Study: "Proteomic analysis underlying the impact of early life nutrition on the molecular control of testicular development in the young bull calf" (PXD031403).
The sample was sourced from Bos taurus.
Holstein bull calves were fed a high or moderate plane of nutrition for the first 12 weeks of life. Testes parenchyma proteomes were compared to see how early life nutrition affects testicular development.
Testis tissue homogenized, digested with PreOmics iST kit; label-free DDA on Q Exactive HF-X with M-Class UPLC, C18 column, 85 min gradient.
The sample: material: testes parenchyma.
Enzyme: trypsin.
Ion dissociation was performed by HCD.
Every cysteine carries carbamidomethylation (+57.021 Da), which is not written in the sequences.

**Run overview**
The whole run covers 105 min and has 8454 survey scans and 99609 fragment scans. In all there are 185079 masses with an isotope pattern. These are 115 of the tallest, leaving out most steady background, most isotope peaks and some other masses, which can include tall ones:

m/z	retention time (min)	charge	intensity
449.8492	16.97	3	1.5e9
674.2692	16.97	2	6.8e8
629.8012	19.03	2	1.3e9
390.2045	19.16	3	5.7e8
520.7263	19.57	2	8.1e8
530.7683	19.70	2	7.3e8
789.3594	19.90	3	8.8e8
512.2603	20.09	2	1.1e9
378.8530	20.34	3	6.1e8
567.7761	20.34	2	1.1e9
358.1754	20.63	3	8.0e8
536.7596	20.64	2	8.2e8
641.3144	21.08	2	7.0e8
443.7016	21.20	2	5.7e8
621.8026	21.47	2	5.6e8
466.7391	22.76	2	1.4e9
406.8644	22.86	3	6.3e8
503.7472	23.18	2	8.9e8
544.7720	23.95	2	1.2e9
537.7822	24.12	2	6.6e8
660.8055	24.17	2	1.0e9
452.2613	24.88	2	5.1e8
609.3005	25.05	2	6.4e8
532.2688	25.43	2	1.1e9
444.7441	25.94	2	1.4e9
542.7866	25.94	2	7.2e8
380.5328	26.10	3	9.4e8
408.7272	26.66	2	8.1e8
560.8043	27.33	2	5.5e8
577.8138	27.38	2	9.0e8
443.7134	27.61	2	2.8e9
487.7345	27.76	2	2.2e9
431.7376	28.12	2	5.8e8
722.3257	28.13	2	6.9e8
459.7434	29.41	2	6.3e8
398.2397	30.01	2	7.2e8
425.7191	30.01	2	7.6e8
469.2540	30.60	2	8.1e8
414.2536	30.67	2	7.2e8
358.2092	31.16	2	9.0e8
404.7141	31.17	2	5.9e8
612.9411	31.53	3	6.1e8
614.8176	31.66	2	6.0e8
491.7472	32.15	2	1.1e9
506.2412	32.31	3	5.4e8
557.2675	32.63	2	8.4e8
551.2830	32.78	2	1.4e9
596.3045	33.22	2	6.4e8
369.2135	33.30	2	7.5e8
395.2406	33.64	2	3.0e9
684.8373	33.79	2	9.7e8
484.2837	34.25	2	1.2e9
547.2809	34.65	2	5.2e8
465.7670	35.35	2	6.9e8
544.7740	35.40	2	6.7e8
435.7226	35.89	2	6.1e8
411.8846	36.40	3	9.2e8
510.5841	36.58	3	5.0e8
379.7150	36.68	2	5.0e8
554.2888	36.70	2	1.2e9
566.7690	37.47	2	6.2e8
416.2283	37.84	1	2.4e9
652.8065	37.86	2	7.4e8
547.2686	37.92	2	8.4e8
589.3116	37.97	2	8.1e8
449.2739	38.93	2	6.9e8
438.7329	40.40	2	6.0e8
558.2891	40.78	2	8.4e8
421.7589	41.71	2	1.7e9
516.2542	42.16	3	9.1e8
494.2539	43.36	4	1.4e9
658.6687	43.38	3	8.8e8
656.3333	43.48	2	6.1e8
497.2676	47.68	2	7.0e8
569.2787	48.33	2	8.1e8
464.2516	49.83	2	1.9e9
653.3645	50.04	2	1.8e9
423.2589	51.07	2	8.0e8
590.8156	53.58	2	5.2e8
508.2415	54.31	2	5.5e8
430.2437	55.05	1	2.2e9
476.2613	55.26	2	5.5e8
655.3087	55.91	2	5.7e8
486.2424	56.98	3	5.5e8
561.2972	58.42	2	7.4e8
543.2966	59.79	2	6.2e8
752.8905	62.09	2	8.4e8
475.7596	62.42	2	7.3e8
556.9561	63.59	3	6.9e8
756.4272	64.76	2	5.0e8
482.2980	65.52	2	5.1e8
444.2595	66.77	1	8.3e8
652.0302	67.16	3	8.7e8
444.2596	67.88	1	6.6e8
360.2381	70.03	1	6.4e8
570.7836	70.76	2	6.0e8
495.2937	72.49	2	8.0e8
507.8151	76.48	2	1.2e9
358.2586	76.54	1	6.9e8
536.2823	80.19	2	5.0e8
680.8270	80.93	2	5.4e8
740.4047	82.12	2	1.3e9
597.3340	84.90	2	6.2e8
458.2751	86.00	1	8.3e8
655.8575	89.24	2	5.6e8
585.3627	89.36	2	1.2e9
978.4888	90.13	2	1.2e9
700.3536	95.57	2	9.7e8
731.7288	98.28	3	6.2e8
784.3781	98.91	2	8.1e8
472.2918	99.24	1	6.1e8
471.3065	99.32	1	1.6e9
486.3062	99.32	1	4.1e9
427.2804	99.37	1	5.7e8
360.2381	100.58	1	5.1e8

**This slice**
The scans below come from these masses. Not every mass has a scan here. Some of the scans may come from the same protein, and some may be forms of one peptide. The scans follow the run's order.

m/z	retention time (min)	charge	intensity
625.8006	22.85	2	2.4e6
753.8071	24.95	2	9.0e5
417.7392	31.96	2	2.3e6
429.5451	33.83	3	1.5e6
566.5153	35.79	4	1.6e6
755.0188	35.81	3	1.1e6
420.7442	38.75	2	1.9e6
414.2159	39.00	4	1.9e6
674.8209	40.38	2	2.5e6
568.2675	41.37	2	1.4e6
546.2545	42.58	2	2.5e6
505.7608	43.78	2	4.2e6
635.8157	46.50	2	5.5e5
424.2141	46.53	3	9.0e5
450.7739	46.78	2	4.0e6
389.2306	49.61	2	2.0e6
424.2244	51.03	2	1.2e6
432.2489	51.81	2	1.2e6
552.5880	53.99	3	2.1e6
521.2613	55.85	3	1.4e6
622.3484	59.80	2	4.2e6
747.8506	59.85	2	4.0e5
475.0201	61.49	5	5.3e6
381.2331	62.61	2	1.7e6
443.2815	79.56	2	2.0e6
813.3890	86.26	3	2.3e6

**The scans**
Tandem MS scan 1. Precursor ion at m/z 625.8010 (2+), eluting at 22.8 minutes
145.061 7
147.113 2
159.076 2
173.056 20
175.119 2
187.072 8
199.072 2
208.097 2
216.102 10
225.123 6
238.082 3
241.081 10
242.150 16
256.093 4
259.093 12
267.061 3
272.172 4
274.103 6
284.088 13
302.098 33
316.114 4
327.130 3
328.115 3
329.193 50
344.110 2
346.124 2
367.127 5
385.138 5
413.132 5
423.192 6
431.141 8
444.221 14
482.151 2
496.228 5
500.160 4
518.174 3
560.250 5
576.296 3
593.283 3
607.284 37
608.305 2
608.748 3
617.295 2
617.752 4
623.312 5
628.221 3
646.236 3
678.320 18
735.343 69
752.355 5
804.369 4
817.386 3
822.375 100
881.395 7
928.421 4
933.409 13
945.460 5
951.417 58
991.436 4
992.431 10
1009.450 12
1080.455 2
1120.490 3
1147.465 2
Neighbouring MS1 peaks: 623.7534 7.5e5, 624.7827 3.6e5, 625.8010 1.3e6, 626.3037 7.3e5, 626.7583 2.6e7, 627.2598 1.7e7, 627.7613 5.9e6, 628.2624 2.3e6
Matched peaks: y1 at 147.113 | b2-NH3 at 225.123 | b2 at 242.150 | y3 at 423.192 | y8-H2O++ at 496.228 | y9-H2O++ at 560.250 | precursor-NH3++ at 617.295 | y5 at 623.312 | y6 at 752.355 | y7 at 881.395 | y8-CH4SO at 945.460 | y8-H2O at 991.436 | y8-NH3 at 992.431 | y8 at 1009.450 | y9-NH3 at 1120.490
First choice: LQQEESIM[Oxidation]EK
ID confidence: fairly confident
Other possibilities: none close
From: Nesprin-2 (SYNE2, F1MF78)
Probable co-eluting peptide: DGEESGAYDGPR (2+), giving b2 at 173.056 | y1 at 175.119 | y2 at 272.172 | b3 at 302.098 | y3 at 329.193 | b4 at 431.141 | y4 at 444.221 | b5 at 518.174 | y5 at 607.284 | b7 at 646.236 | y6 at 678.320 | y7 at 735.343 | y8 at 822.375 | y9 at 951.417 | y10 at 1080.455

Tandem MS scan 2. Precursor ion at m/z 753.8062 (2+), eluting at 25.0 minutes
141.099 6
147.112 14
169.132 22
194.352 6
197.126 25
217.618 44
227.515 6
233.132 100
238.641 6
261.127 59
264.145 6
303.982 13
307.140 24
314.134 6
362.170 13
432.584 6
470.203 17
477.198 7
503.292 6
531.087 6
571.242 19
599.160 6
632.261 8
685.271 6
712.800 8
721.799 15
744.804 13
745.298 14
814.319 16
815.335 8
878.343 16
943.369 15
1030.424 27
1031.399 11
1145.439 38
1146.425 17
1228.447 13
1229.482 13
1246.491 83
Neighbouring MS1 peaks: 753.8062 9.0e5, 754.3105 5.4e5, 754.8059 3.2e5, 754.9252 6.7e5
Matched peaks: y1 at 147.112 | b2-CH4SO at 197.126 | a2 at 233.132 | b2 at 261.127 | y2 at 307.140 | b3 at 362.170 | y3 at 470.203 | b4 at 477.198 | y4 at 571.242 | precursor-CH4SO++ at 721.799 | precursor-H2O++ at 744.804 | precursor-NH3++ at 745.298 | y6 at 814.319 | y7 at 943.369 | y8 at 1030.424 | y9 at 1145.439 | y10-H2O at 1228.447 | y10-NH3 at 1229.482 | y10 at 1246.491
First choice: M[Oxidation]LTDSENETYCK
ID confidence: confident
Other possibilities: none close
From: Nesprin-2 (SYNE2, F1MF78)

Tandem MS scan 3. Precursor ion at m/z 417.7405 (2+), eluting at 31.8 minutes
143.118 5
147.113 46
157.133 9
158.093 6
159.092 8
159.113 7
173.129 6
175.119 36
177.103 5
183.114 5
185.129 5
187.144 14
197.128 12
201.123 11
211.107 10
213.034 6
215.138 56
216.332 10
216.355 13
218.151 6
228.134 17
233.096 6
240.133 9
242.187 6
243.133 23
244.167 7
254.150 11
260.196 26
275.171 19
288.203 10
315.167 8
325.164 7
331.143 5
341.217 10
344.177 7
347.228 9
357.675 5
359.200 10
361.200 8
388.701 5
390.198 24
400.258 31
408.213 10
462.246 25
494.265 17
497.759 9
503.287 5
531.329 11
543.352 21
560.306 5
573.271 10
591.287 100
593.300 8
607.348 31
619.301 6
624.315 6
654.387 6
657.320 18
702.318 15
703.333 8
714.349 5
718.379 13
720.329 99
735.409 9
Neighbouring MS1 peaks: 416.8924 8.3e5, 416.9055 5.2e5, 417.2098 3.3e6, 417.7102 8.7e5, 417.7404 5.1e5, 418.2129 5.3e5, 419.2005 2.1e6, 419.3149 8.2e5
Matched peaks: y1 at 147.113 | b2-NH3 at 211.107 | b2 at 228.134 | y2-H2O at 242.187 | y2 at 260.196 | b3 at 341.217 | y6-H2O++ at 359.200 | y4 at 494.265 | y5-CH4SO at 543.352 | y5 at 607.348 | y6-NH3 at 718.379 | y6 at 735.409
First choice: VQISM[Oxidation]IK
ID confidence: confident
Other possibilities: none close
From: Nesprin-2 (SYNE2, F1MF78)

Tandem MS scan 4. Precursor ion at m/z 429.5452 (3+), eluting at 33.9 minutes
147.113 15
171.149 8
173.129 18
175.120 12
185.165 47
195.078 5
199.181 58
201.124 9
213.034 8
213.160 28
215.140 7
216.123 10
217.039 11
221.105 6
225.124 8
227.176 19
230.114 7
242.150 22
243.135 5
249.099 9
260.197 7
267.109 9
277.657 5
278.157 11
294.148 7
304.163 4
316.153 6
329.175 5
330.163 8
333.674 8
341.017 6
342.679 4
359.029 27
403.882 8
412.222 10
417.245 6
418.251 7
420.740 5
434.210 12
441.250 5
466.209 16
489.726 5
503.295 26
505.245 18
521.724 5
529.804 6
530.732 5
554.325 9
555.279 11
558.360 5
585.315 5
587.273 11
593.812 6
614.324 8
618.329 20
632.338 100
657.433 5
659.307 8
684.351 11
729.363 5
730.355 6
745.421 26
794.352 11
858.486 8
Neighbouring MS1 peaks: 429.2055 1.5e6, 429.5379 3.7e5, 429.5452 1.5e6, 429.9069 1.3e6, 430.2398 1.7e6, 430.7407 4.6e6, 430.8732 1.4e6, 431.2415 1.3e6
Matched peaks: y1 at 147.113 | a2 at 199.181 | b2 at 227.176 | y2 at 294.148 | y7-CH4SO++ at 434.210 | y7++ at 466.209 | y8-H2O++ at 521.724 | y8++ at 530.732 | y9++ at 587.273 | y6-CH4SO at 730.355 | y6 at 794.352
First choice: LLEHGWEQM[Oxidation]K
ID confidence: confident
Other possibilities: none close
From: Nesprin-2 (SYNE2, F1MF78)

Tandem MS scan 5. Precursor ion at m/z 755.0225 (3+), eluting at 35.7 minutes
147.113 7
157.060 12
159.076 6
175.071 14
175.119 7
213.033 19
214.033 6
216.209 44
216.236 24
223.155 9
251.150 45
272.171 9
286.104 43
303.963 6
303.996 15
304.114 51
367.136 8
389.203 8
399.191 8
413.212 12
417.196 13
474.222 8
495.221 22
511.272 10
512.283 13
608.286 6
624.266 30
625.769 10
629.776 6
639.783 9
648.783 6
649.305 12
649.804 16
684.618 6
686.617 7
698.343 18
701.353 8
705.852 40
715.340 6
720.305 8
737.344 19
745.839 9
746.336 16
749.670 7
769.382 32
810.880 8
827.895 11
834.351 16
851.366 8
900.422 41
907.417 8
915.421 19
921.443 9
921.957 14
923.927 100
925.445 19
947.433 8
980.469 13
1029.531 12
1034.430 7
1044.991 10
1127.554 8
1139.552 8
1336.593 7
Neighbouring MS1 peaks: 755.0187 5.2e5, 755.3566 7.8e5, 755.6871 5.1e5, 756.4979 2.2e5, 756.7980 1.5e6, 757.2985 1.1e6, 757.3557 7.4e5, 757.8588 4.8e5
Matched peaks: y1 at 147.113 | b2-H2O at 157.060 | b2 at 175.071 | b3-H2O at 286.104 | b3 at 304.114 | a4 at 389.203 | b4-H2O at 399.191 | y3 at 413.212 | b4 at 417.196 | internal-EVHE at 495.221 | y4 at 512.283 | b11++ at 625.769 | y6 at 698.343 | internal-PENHNQ at 720.305 | y7 at 769.382 | y14++ at 810.880 | y8 at 900.422 | y16-NH3++ at 915.421 | y16++ at 923.927 | y17++ at 980.469 | y18++ at 1044.991 | y10 at 1127.554
First choice: SSELPENHNQNIMAGEVHEK
ID confidence: confident
Other possibilities: none close
From: Nesprin-2 (SYNE2, F1MF78)

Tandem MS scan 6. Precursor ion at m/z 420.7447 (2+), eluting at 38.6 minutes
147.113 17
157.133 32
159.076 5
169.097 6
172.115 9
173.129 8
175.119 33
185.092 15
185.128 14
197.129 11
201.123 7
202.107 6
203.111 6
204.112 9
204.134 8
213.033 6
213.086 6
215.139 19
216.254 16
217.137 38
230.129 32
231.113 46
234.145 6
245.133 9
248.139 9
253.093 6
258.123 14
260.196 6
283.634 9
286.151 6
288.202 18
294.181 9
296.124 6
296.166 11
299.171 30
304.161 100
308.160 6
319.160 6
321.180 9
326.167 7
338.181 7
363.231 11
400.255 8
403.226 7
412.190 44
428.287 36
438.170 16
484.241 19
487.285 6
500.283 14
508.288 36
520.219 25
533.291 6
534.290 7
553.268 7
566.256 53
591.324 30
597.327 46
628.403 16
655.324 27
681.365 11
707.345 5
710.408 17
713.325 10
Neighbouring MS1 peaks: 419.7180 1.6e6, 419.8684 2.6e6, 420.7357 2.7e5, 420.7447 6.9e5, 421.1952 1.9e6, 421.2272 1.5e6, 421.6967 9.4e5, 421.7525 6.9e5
Matched peaks: y1 at 147.113 | a2 at 185.092 | b2 at 213.086 | y2 at 260.196 | b3-H2O at 296.124 | y7++ at 363.231 | y4 at 428.287 | y6 at 628.403
First choice: DPTVPAIK
ID confidence: fairly confident
Other possibilities: none close
From: Nesprin-2 (SYNE2, F1MF78)

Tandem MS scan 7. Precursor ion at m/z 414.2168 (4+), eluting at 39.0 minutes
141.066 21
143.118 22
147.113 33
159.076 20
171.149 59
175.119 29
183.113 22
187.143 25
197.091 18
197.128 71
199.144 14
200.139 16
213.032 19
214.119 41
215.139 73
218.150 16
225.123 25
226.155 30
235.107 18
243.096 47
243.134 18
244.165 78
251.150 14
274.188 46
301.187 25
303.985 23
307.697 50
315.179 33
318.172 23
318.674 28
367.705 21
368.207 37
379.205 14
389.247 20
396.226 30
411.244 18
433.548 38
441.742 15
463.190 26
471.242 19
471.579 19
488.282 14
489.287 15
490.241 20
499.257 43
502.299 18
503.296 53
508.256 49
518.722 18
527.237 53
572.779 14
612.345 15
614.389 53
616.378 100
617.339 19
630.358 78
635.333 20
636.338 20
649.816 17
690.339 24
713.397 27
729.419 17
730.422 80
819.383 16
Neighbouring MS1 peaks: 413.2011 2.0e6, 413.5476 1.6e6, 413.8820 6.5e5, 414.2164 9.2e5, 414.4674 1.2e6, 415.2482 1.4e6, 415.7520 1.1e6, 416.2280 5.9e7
Matched peaks: y1 at 147.113 | a2 at 215.139 | b2-H2O at 225.123 | b2 at 243.134 | y10+++ at 433.548 | y11+++ at 471.242 | y11+++ iso1 at 471.579 | y8-H2O++ at 508.256 | y9-NH3++ at 572.779 | y10++ at 649.816 | y5 at 690.339 | y6 at 819.383
First choice: LELHQLTEEEREK
ID confidence: fairly confident
Other possibilities: none close
From: Nesprin-2 (SYNE2, F1MF78)

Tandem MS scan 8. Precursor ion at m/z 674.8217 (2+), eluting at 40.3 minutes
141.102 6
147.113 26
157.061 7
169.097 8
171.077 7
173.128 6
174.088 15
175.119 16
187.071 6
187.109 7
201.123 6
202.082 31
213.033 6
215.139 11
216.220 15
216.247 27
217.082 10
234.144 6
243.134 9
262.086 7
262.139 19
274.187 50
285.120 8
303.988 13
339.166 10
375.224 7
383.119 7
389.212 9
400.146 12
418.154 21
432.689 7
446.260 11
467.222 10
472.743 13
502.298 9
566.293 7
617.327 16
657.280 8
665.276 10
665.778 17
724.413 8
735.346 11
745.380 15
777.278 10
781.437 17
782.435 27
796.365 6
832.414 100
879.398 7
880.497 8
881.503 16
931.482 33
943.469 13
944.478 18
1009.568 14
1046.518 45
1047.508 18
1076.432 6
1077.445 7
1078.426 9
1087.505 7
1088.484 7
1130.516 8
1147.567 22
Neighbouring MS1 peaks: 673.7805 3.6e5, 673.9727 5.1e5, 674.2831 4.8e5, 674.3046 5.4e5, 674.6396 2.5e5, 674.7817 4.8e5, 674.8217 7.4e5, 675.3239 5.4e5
Matched peaks: internal-VS-H2O at 169.097 | a2 at 174.088 | y1 at 175.119 | internal-VS at 187.109 | b2 at 202.082 | internal-TD at 217.082 | y2 at 274.187 | b3-H2O at 285.120 | y3 at 389.212 | b4-H2O at 400.146 | b4 at 418.154 | y4 at 502.298 | y5 at 617.327 | y6 at 745.380 | y7 at 832.414 | y8 at 931.482 | y9 at 1046.518 | y10-NH3 at 1130.516 | y10 at 1147.567
First choice: NSTDVSQDLDVR
ID confidence: confident
Other possibilities: none close
From: Nesprin-2 (SYNE2, F1MF78)

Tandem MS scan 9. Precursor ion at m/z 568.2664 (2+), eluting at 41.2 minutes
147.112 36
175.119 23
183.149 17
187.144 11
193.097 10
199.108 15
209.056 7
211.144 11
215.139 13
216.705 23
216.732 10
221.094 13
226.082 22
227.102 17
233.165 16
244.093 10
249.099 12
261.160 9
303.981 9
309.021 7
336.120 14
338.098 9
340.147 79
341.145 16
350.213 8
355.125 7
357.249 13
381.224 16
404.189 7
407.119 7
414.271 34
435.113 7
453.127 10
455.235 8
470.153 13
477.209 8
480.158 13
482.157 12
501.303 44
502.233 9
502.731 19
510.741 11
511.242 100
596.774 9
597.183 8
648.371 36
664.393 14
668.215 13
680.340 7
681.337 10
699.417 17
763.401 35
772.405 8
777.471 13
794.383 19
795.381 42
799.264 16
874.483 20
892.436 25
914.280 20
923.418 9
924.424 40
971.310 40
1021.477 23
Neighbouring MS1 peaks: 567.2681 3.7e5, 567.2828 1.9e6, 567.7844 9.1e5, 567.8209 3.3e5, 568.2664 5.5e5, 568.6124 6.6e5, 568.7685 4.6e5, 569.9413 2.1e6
Matched peaks: y1 at 147.112 | b2-H2O at 226.082 | b2 at 244.093 | b3-H2O at 355.125 | y3 at 357.249 | y4 at 414.271 | b4-H2O at 470.153 | y5 at 501.303 | y6 at 648.371 | y7 at 763.401 | y8 at 892.436
First choice: ENEDFSGPLK
ID confidence: confident
Other possibilities: none close
From: Nesprin-2 (SYNE2, F1MF78)

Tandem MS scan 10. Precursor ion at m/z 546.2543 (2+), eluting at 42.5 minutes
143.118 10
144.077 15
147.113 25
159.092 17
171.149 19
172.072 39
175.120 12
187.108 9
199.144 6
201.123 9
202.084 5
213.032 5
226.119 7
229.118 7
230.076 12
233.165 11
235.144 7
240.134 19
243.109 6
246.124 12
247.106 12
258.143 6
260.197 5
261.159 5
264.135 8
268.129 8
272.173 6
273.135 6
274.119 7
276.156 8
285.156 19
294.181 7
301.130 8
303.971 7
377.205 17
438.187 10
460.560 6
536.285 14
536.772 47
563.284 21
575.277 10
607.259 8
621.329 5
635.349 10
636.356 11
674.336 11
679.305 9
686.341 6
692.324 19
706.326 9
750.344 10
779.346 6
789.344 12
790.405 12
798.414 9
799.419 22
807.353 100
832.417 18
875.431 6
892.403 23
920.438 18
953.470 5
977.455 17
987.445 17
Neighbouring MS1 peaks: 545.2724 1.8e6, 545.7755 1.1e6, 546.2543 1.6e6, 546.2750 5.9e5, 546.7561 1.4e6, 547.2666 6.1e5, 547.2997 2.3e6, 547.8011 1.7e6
Matched peaks: a2 at 144.077 | y1 at 147.113 | immonium W at 159.092 | b2 at 172.072 | internal-ID-CO at 201.123 | internal-ID at 229.118 | y2-H2O at 258.143 | b3-NH3 at 268.129 | y2 at 276.156 | b3 at 285.156 | y3 at 377.205 | y4 at 563.284 | y5 at 692.324 | y6-H2O at 789.344 | y6 at 807.353 | y7 at 920.438 | y8 at 977.455
First choice: NGIDEWTEK
ID confidence: confident
Other possibilities: none close
From: Nesprin-2 (SYNE2, F1MF78)

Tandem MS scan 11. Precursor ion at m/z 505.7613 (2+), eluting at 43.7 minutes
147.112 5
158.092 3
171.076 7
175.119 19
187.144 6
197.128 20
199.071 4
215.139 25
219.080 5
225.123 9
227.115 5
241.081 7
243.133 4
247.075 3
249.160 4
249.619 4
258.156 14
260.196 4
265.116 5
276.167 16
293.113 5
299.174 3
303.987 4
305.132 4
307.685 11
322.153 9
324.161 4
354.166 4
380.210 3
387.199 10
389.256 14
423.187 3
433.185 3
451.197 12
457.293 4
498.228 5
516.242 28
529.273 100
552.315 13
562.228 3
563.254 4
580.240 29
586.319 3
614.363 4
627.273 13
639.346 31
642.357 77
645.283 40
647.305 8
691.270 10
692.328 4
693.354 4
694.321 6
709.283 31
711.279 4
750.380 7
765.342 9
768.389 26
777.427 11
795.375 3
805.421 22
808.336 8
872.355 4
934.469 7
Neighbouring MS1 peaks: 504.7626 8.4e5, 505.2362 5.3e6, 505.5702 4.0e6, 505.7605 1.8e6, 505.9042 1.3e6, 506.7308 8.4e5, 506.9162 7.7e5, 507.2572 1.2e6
Matched peaks: y1-NH3 at 158.092 | y1 at 175.119 | a2 at 215.139 | b2-H2O at 225.123 | b2 at 243.133 | y2-H2O at 258.156 | y2 at 276.167 | b3-H2O at 354.166 | y4 at 552.315 | y5 at 639.346 | y6-H2O at 750.380 | y6 at 768.389
First choice: ELESYITR
ID confidence: confident
Other possibilities: none close
From: Nesprin-2 (SYNE2, F1MF78)
Probable co-eluting peptide: SRLGDLYEEEM[Oxidation]R (3+), giving y2 at 322.153 | y3 at 451.197 | b5 at 529.273 | y4 at 580.240 | b6 at 642.357 | y5 at 709.283 | b7 at 805.421 | b8 at 934.469

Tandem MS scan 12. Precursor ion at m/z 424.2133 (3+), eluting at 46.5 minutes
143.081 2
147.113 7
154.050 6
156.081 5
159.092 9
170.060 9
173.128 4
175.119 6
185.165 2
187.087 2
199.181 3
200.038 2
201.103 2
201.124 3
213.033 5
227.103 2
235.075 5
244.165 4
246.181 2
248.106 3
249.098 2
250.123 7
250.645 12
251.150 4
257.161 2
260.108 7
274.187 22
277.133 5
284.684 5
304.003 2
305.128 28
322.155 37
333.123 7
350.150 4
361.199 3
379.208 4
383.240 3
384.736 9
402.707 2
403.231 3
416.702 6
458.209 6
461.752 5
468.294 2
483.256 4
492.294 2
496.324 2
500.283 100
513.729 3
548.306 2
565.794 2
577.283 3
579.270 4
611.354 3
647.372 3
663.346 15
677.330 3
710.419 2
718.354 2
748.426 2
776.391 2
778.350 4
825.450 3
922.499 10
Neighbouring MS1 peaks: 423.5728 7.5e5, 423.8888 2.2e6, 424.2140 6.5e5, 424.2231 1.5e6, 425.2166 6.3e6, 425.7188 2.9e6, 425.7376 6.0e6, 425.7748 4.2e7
Against scan 4, this peptide measures about 16.00 Da lighter. Shared peaks include that scan's y1. Shifted by that mass, divided by the ion's charge: that scan's y6 to 778.350, y7++ to 458.209, y9++ to 579.270.
Matched peaks: y1 at 147.113 | immonium W at 159.092 | a2 at 199.181 | y7++ at 458.209 | y8-H2O++ at 513.729 | y9++ at 579.270 | b6-H2O at 718.354 | y6 at 778.350
First choice: LLEHGWEQMK
ID confidence: fairly confident
Other possibilities: none close
From: Nesprin-2 (SYNE2, F1MF78)
Probable co-eluting peptide: ISM[Oxidation]PDVDLHVK (3+), giving b2 at 201.124 | y2 at 246.181 | y3 at 383.240 | y4 at 496.324 | y5 at 611.354 | y6 at 710.419 | y7 at 825.450 | y8 at 922.499

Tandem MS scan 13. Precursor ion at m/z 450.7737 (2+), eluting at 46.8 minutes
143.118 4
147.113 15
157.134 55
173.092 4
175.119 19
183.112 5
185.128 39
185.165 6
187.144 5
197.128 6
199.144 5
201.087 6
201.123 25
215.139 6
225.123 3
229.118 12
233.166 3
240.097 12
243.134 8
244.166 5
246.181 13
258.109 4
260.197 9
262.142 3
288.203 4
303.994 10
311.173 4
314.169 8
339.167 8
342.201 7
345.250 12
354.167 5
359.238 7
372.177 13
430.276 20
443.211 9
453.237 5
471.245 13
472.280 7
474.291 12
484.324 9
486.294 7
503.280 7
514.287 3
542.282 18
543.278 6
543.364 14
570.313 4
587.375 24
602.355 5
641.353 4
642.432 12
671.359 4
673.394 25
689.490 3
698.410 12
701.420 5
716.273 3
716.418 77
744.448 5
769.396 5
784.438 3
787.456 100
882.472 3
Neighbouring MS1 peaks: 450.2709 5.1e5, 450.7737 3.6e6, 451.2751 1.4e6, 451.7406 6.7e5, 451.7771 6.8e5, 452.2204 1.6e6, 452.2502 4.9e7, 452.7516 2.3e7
Matched peaks: y1 at 147.113 | a2 at 157.134 | internal-AE-CO at 173.092 | b2 at 185.128 | internal-VV at 199.144 | internal-AE at 201.087 | internal-EV-CO at 201.123 | internal-EI-CO at 215.139 | internal-EI-H2O at 225.123 | internal-EV at 229.118 | internal-EI at 243.134 | y2 at 246.181 | b3 at 314.169 | internal-IEV at 342.201 | y3 at 345.250 | internal-EIE-H2O at 354.167 | internal-EIE at 372.177 | internal-AEIE at 443.211 | internal-EIEV at 471.245 | y4 at 474.291 | y5 at 587.375 | y6-H2O at 698.410 | y6 at 716.418 | y7 at 787.456
First choice: IAEIEVVK
ID confidence: confident
Other possibilities: none close
From: Nesprin-2 (SYNE2, F1MF78)

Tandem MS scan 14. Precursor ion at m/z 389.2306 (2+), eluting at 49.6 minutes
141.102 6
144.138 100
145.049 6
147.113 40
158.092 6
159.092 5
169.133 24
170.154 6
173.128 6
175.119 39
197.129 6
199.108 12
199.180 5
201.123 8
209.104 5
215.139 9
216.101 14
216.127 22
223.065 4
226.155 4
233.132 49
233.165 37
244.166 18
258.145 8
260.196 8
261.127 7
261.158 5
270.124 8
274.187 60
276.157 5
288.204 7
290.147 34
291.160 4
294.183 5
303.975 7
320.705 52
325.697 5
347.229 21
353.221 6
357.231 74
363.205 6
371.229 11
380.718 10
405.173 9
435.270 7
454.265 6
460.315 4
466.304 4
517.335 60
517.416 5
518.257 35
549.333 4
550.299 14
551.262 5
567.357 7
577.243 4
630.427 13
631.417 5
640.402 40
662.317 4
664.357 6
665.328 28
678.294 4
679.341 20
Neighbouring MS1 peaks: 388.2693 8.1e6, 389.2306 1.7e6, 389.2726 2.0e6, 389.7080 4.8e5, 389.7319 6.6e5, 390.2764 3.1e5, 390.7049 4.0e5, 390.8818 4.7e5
Matched peaks: y1 at 147.113 | b2-CH4SO at 197.129 | a2 at 233.132 | internal-GIS at 258.145 | y2 at 260.196 | b2 at 261.127 | y3 at 347.229 | precursor-CH4SO++ at 357.231 | internal-LGIS at 371.229 | precursor-NH3++ at 380.718 | b5-CH4SO at 454.265 | y4 at 460.315 | y5 at 517.335 | b5 at 518.257 | y6 at 630.427
First choice: M[Oxidation]LGISIK
ID confidence: confident
Other possibilities: none close
From: Nesprin-2 (SYNE2, F1MF78)

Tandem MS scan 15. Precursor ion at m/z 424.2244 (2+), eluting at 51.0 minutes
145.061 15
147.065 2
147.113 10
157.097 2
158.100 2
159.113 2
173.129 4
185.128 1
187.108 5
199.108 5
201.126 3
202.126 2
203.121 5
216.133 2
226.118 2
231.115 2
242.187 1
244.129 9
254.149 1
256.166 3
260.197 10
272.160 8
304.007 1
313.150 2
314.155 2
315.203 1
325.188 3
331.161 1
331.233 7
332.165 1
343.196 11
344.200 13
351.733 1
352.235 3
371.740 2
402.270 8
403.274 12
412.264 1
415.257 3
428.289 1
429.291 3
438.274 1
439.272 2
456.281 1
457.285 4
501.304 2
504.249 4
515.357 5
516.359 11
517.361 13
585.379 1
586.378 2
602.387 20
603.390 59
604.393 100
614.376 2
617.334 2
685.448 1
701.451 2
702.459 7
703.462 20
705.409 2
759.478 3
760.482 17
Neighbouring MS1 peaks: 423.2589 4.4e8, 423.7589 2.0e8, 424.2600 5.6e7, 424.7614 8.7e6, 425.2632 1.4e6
Matched peaks: y1 at 147.113 | a2 at 203.121 | b2 at 231.115 | b3 at 344.200 | y4 at 504.249 | y5 at 617.334
First choice: MVLPMEK
ID confidence: fairly confident
Other possibilities: none close
From: Nesprin-2 (SYNE2, F1MF78)
Probable co-eluting peptide: SGVSLAALK (2+), giving b2 at 145.061 | b3 at 244.129 | y2 at 260.197 | b4 at 331.161 | y3 at 331.233 | y4 at 402.270 | y5 at 515.357 | y6 at 602.387 | y7 at 701.451

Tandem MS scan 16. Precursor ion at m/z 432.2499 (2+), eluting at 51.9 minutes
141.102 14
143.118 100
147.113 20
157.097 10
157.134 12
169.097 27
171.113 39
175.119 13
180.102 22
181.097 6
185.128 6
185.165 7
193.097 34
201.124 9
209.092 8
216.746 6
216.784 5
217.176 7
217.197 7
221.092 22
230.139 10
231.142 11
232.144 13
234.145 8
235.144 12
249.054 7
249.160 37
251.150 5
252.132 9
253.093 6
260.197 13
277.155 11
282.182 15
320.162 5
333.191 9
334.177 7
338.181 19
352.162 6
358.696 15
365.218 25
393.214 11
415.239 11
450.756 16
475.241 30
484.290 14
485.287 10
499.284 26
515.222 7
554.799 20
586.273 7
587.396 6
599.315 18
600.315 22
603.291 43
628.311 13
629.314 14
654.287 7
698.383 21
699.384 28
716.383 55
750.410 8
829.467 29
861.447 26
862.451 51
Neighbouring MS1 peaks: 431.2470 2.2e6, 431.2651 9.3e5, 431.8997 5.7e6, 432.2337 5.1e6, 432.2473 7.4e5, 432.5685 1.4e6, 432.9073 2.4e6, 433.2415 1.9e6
Matched peaks: y1 at 147.113 | y2 at 260.197 | b6-H2O at 699.384 | y6 at 750.410
First choice: LM[Oxidation]LTELK
ID confidence: tentative
Other possibilities: none close
From: Nesprin-2 (SYNE2, F1MF78), if the peptide is right
Probable co-eluting peptide: VGYIYVDHLSK (3+), giving b2 at 157.097 | y2 at 234.145 | b3 at 320.162 | y4 at 484.290 | y5 at 599.315 | y6 at 698.383 | y7 at 861.447

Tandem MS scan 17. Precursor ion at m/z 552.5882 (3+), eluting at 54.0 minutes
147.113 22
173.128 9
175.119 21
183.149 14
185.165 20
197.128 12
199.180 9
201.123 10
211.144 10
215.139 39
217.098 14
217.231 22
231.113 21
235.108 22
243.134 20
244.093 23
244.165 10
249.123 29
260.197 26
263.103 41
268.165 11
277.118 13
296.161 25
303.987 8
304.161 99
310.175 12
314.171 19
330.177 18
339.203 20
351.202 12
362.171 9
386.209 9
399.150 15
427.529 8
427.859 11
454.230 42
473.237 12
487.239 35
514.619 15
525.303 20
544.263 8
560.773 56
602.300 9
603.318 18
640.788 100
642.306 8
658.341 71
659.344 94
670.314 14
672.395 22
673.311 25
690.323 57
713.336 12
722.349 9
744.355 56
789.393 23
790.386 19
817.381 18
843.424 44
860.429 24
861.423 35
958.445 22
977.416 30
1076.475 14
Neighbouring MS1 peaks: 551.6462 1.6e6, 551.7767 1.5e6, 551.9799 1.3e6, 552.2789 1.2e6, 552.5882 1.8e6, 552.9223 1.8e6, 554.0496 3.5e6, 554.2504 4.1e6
Matched peaks: y1 at 175.119 | a2 at 249.123 | b2 at 277.118 | y2 at 304.161 | y6++ at 386.209 | y10+++ at 427.529 | y8++ at 487.239 | y9++ at 560.773 | y10++ at 640.788 | y11++ at 690.323
First choice: EFVCFSDRPVDER
ID confidence: confident
Other possibilities: none close
From: Nesprin-2 (SYNE2, F1MF78)
Probable co-eluting peptide: FDVAAEYYK (2+), giving y1 at 147.113 | b2 at 263.103 | y2 at 310.175 | b3 at 362.171 | y3 at 473.237 | y6 at 744.355 | y7 at 843.424

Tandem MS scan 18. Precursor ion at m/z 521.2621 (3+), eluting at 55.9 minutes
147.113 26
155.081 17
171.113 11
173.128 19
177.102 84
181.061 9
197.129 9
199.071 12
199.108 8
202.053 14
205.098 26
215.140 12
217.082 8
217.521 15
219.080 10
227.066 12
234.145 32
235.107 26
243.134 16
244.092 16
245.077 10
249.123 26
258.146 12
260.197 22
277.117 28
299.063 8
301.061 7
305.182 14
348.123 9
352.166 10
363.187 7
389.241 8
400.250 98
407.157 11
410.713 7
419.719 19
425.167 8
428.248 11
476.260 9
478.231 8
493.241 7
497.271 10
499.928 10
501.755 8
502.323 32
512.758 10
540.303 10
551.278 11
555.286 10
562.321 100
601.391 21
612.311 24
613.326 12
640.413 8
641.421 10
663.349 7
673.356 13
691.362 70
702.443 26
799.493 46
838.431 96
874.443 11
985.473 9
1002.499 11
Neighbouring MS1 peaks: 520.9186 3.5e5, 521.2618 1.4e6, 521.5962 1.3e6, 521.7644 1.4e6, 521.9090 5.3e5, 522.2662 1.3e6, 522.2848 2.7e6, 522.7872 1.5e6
Matched peaks: y1 at 147.113 | b2-CH4SO at 155.081 | b2 at 219.080 | y2 at 234.145 | b3 at 348.123 | y3 at 363.187 | y8-NH3++ at 493.241 | precursor-CH4SO+++ at 499.928 | y8++ at 501.755 | y5 at 613.326 | y11-H2O++ at 663.349 | y7 at 874.443 | y8-NH3 at 985.473 | y8 at 1002.499
First choice: AM[Oxidation]ELVQNFHLESK
ID confidence: fairly confident
Other possibilities: none close
From: Nesprin-2 (SYNE2, F1MF78)
Probable co-eluting peptide: GFFEGSIASK (2+), giving b2 at 205.098 | y3 at 305.182 | b3 at 352.166 | y6 at 562.321 | y7 at 691.362 | y8 at 838.431

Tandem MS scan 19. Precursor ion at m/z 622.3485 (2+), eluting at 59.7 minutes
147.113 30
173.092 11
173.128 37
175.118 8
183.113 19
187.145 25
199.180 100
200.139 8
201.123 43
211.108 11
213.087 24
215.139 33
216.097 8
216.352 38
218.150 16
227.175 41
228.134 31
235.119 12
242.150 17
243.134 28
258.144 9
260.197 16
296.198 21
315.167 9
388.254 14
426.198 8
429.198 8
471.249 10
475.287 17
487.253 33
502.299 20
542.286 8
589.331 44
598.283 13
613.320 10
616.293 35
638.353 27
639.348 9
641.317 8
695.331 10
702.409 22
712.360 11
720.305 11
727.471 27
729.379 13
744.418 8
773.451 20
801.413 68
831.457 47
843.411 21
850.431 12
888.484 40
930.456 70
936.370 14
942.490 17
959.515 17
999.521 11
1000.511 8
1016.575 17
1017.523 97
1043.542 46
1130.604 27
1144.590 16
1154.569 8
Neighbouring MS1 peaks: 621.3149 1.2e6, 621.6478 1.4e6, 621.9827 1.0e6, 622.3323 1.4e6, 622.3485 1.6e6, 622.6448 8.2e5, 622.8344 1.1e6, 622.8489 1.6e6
Matched peaks: y1 at 147.113 | a2 at 199.180 | b2 at 227.175 | y2-NH3 at 258.144 | internal-ISN at 315.167 | y3 at 388.254 | internal-LEDA at 429.198 | b4 at 471.249 | y4 at 502.299 | b5 at 542.286 | y5 at 589.331 | y6 at 702.409 | y7 at 773.451 | y8 at 888.484 | y9-H2O at 999.521 | y9 at 1017.523 | y10 at 1130.604
First choice: ILEDAISNLQK
ID confidence: confident
Other possibilities: none close
From: Nesprin-2 (SYNE2, F1MF78)
Probable co-eluting peptide: VTIEYYSQLK (2+), giving b2 at 201.123 | y2 at 260.197 | y4 at 475.287 | y5 at 638.353 | y6 at 801.413 | y7 at 930.456 | y8 at 1043.542 | y9 at 1144.590

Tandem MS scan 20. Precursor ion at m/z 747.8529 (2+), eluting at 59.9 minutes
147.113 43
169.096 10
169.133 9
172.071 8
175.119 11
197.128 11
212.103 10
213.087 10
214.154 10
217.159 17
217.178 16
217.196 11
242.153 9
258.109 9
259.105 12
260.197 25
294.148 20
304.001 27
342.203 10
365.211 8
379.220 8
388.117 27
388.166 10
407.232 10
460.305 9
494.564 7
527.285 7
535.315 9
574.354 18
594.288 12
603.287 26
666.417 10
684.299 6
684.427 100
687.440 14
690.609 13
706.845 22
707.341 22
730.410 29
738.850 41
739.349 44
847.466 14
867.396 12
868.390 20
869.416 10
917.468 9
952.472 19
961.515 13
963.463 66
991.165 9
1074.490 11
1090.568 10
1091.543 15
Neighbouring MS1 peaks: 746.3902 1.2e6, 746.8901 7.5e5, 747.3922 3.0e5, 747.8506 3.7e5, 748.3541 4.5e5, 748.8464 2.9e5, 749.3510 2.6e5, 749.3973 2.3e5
Matched peaks: y1 at 147.113 | b2 at 258.109 | y2 at 260.197 | b3-NH3 at 388.117 | internal-NCL at 388.166 | y4 at 460.305 | y5 at 574.354 | y6 at 687.440 | precursor-H2O++ at 738.850 | precursor-NH3++ at 739.349 | y7 at 847.466 | y8 at 961.515 | y9 at 1090.568
First choice: QEM[Oxidation]ENCLNSILK
ID confidence: confident
Other possibilities: none close
From: Nesprin-2 (SYNE2, F1MF78)

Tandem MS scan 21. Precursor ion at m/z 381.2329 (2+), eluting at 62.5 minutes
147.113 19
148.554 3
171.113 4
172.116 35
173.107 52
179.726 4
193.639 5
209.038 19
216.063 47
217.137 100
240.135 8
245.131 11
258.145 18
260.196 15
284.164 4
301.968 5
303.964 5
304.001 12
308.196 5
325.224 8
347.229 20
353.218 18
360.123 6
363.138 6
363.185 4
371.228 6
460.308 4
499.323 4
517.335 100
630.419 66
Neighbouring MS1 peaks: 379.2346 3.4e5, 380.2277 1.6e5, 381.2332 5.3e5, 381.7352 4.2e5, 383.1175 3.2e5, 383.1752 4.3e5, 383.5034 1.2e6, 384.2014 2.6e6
Relative to scan 14, the neutral mass is about 16.00 Da lighter. Recurring here: that scan's y1, y2, y3, y4, y5 and y6. Shifted by that mass: scan 14's b2 to 245.131.
Matched peaks: y1 at 147.113 | internal-LG at 171.113 | a2 at 217.137 | internal-GIS-H2O at 240.135 | b2 at 245.131 | internal-GIS at 258.145 | y2 at 260.196 | y3 at 347.229 | internal-LGIS at 371.228 | y4 at 460.308 | y5-H2O at 499.323 | y5 at 517.335 | y6 at 630.419
First choice: MLGISIK
ID confidence: confident
Other possibilities: none close
From: Nesprin-2 (SYNE2, F1MF78)

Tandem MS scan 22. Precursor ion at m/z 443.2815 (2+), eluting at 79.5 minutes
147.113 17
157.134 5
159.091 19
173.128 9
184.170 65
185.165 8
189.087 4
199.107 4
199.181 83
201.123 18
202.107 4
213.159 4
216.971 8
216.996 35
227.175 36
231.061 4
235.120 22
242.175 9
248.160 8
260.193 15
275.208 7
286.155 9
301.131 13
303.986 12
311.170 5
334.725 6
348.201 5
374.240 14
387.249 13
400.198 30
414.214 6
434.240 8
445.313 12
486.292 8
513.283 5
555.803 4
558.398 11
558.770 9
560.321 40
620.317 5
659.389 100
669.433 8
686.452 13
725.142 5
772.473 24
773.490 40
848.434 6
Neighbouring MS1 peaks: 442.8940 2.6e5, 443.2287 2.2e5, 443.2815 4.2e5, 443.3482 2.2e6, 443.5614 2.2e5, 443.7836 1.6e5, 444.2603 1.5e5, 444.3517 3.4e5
Matched peaks: y1 at 147.113 | immonium W at 159.091 | internal-LV-CO at 185.165 | a2 at 199.181 | internal-LV at 213.159 | b2 at 227.175 | y2 at 260.193 | internal-VW at 286.155 | internal-WN at 301.131 | y3 at 374.240 | internal-VWN at 400.198 | internal-WNI at 414.214 | internal-LVWN at 513.283 | y4 at 560.321 | y5 at 659.389 | y6 at 772.473
First choice: LLVWNIK
ID confidence: confident
Other possibilities: none close
From: Nesprin-2 (SYNE2, F1MF78)
Probable co-eluting peptide: LPHMVEWWTK (3+), giving y2 at 248.160 | b3 at 348.201 | y3 at 434.240 | y4 at 620.317 | y6 at 848.434

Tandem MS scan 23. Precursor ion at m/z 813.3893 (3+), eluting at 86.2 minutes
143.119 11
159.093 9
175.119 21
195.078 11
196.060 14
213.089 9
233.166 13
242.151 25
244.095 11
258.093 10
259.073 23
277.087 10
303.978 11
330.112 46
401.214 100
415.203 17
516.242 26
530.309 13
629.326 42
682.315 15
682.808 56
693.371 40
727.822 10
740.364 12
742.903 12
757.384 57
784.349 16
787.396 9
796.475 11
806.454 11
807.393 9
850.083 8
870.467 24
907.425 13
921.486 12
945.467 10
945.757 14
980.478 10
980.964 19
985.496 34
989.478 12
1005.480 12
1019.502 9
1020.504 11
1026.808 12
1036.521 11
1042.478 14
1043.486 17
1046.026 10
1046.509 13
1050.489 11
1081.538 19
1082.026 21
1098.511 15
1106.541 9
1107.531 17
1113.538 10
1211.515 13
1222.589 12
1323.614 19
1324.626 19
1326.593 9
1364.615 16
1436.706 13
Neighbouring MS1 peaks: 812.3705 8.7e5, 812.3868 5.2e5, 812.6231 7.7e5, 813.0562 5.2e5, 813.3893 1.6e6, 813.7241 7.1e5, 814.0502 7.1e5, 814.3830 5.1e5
Matched peaks: y1 at 175.119 | b2-CH4SO at 213.089 | b2-H2O at 259.073 | b2 at 277.087 | b3-H2O at 330.112 | y4 at 530.309 | y5 at 693.371 | y13++ at 787.396 | y6 at 806.454 | precursor-H2O+++ at 807.393 | y7 at 921.486 | y16-H2O++ at 980.478 | y16-NH3++ at 980.964 | y16++ at 989.478 | y8-NH3 at 1019.502 | y8 at 1036.521 | y17++ at 1046.026 | y18++ at 1081.538 | b9-NH3 at 1098.511 | y9 at 1107.531 | y10 at 1222.589 | y11 at 1323.614 | y11 iso1 at 1324.626 | y12 at 1436.706
First choice: EM[Oxidation]AIQEFHLTDADDIYQNLR
ID confidence: fairly confident
Other possibilities: none close
From: Nesprin-2 (SYNE2, F1MF78)

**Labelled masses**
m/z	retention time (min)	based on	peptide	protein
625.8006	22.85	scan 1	LQQEESIM[Oxidation]EK	SYNE2
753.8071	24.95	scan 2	M[Oxidation]LTDSENETYCK	SYNE2
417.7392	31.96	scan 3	VQISM[Oxidation]IK	SYNE2
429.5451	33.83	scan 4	LLEHGWEQM[Oxidation]K	SYNE2
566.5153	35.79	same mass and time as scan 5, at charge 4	SSELPENHNQNIMAGEVHEK	SYNE2
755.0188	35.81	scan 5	SSELPENHNQNIMAGEVHEK	SYNE2
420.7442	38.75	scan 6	DPTVPAIK	SYNE2
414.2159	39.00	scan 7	LELHQLTEEEREK	SYNE2
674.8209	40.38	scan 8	NSTDVSQDLDVR	SYNE2
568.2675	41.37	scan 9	ENEDFSGPLK	SYNE2
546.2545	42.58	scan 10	NGIDEWTEK	SYNE2
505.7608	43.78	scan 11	ELESYITR	SYNE2
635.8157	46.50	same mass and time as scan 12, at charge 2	LLEHGWEQMK	SYNE2
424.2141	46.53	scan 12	LLEHGWEQMK	SYNE2
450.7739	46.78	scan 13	IAEIEVVK	SYNE2
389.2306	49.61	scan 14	M[Oxidation]LGISIK	SYNE2
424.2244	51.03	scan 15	MVLPMEK	SYNE2
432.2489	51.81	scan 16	LM[Oxidation]LTELK (uncertain)	SYNE2, if the peptide is right
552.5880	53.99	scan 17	EFVCFSDRPVDER	SYNE2
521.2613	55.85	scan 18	AM[Oxidation]ELVQNFHLESK	SYNE2
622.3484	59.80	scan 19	ILEDAISNLQK	SYNE2
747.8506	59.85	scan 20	QEM[Oxidation]ENCLNSILK	SYNE2
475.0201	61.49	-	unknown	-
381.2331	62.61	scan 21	MLGISIK	SYNE2
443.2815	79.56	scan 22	LLVWNIK	SYNE2
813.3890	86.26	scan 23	EM[Oxidation]AIQEFHLTDADDIYQNLR	SYNE2

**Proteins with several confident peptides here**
- Scans 1, 2, 3, 4, 5, 6, 7, 8, 9, 10, 11, 12, 13, 14, 15, 17, 18, 19, 20, 21, 22 and 23: 20 peptides of Nesprin-2 (SYNE2, F1MF78). These scans cover residues 316-327, 502-508, 705-734, 827-833, 840-851, 860-867, 1086-1098, 1101-1110, 1230-1236, 1250-1269, 1390-1396, 1463-1470, 1580-1587, 1662-1670, 1675-1687, 2277-2289, 2357-2368, 2608-2617 and 2707-2717 of its 6920 residues. Scan 16 may belong here too.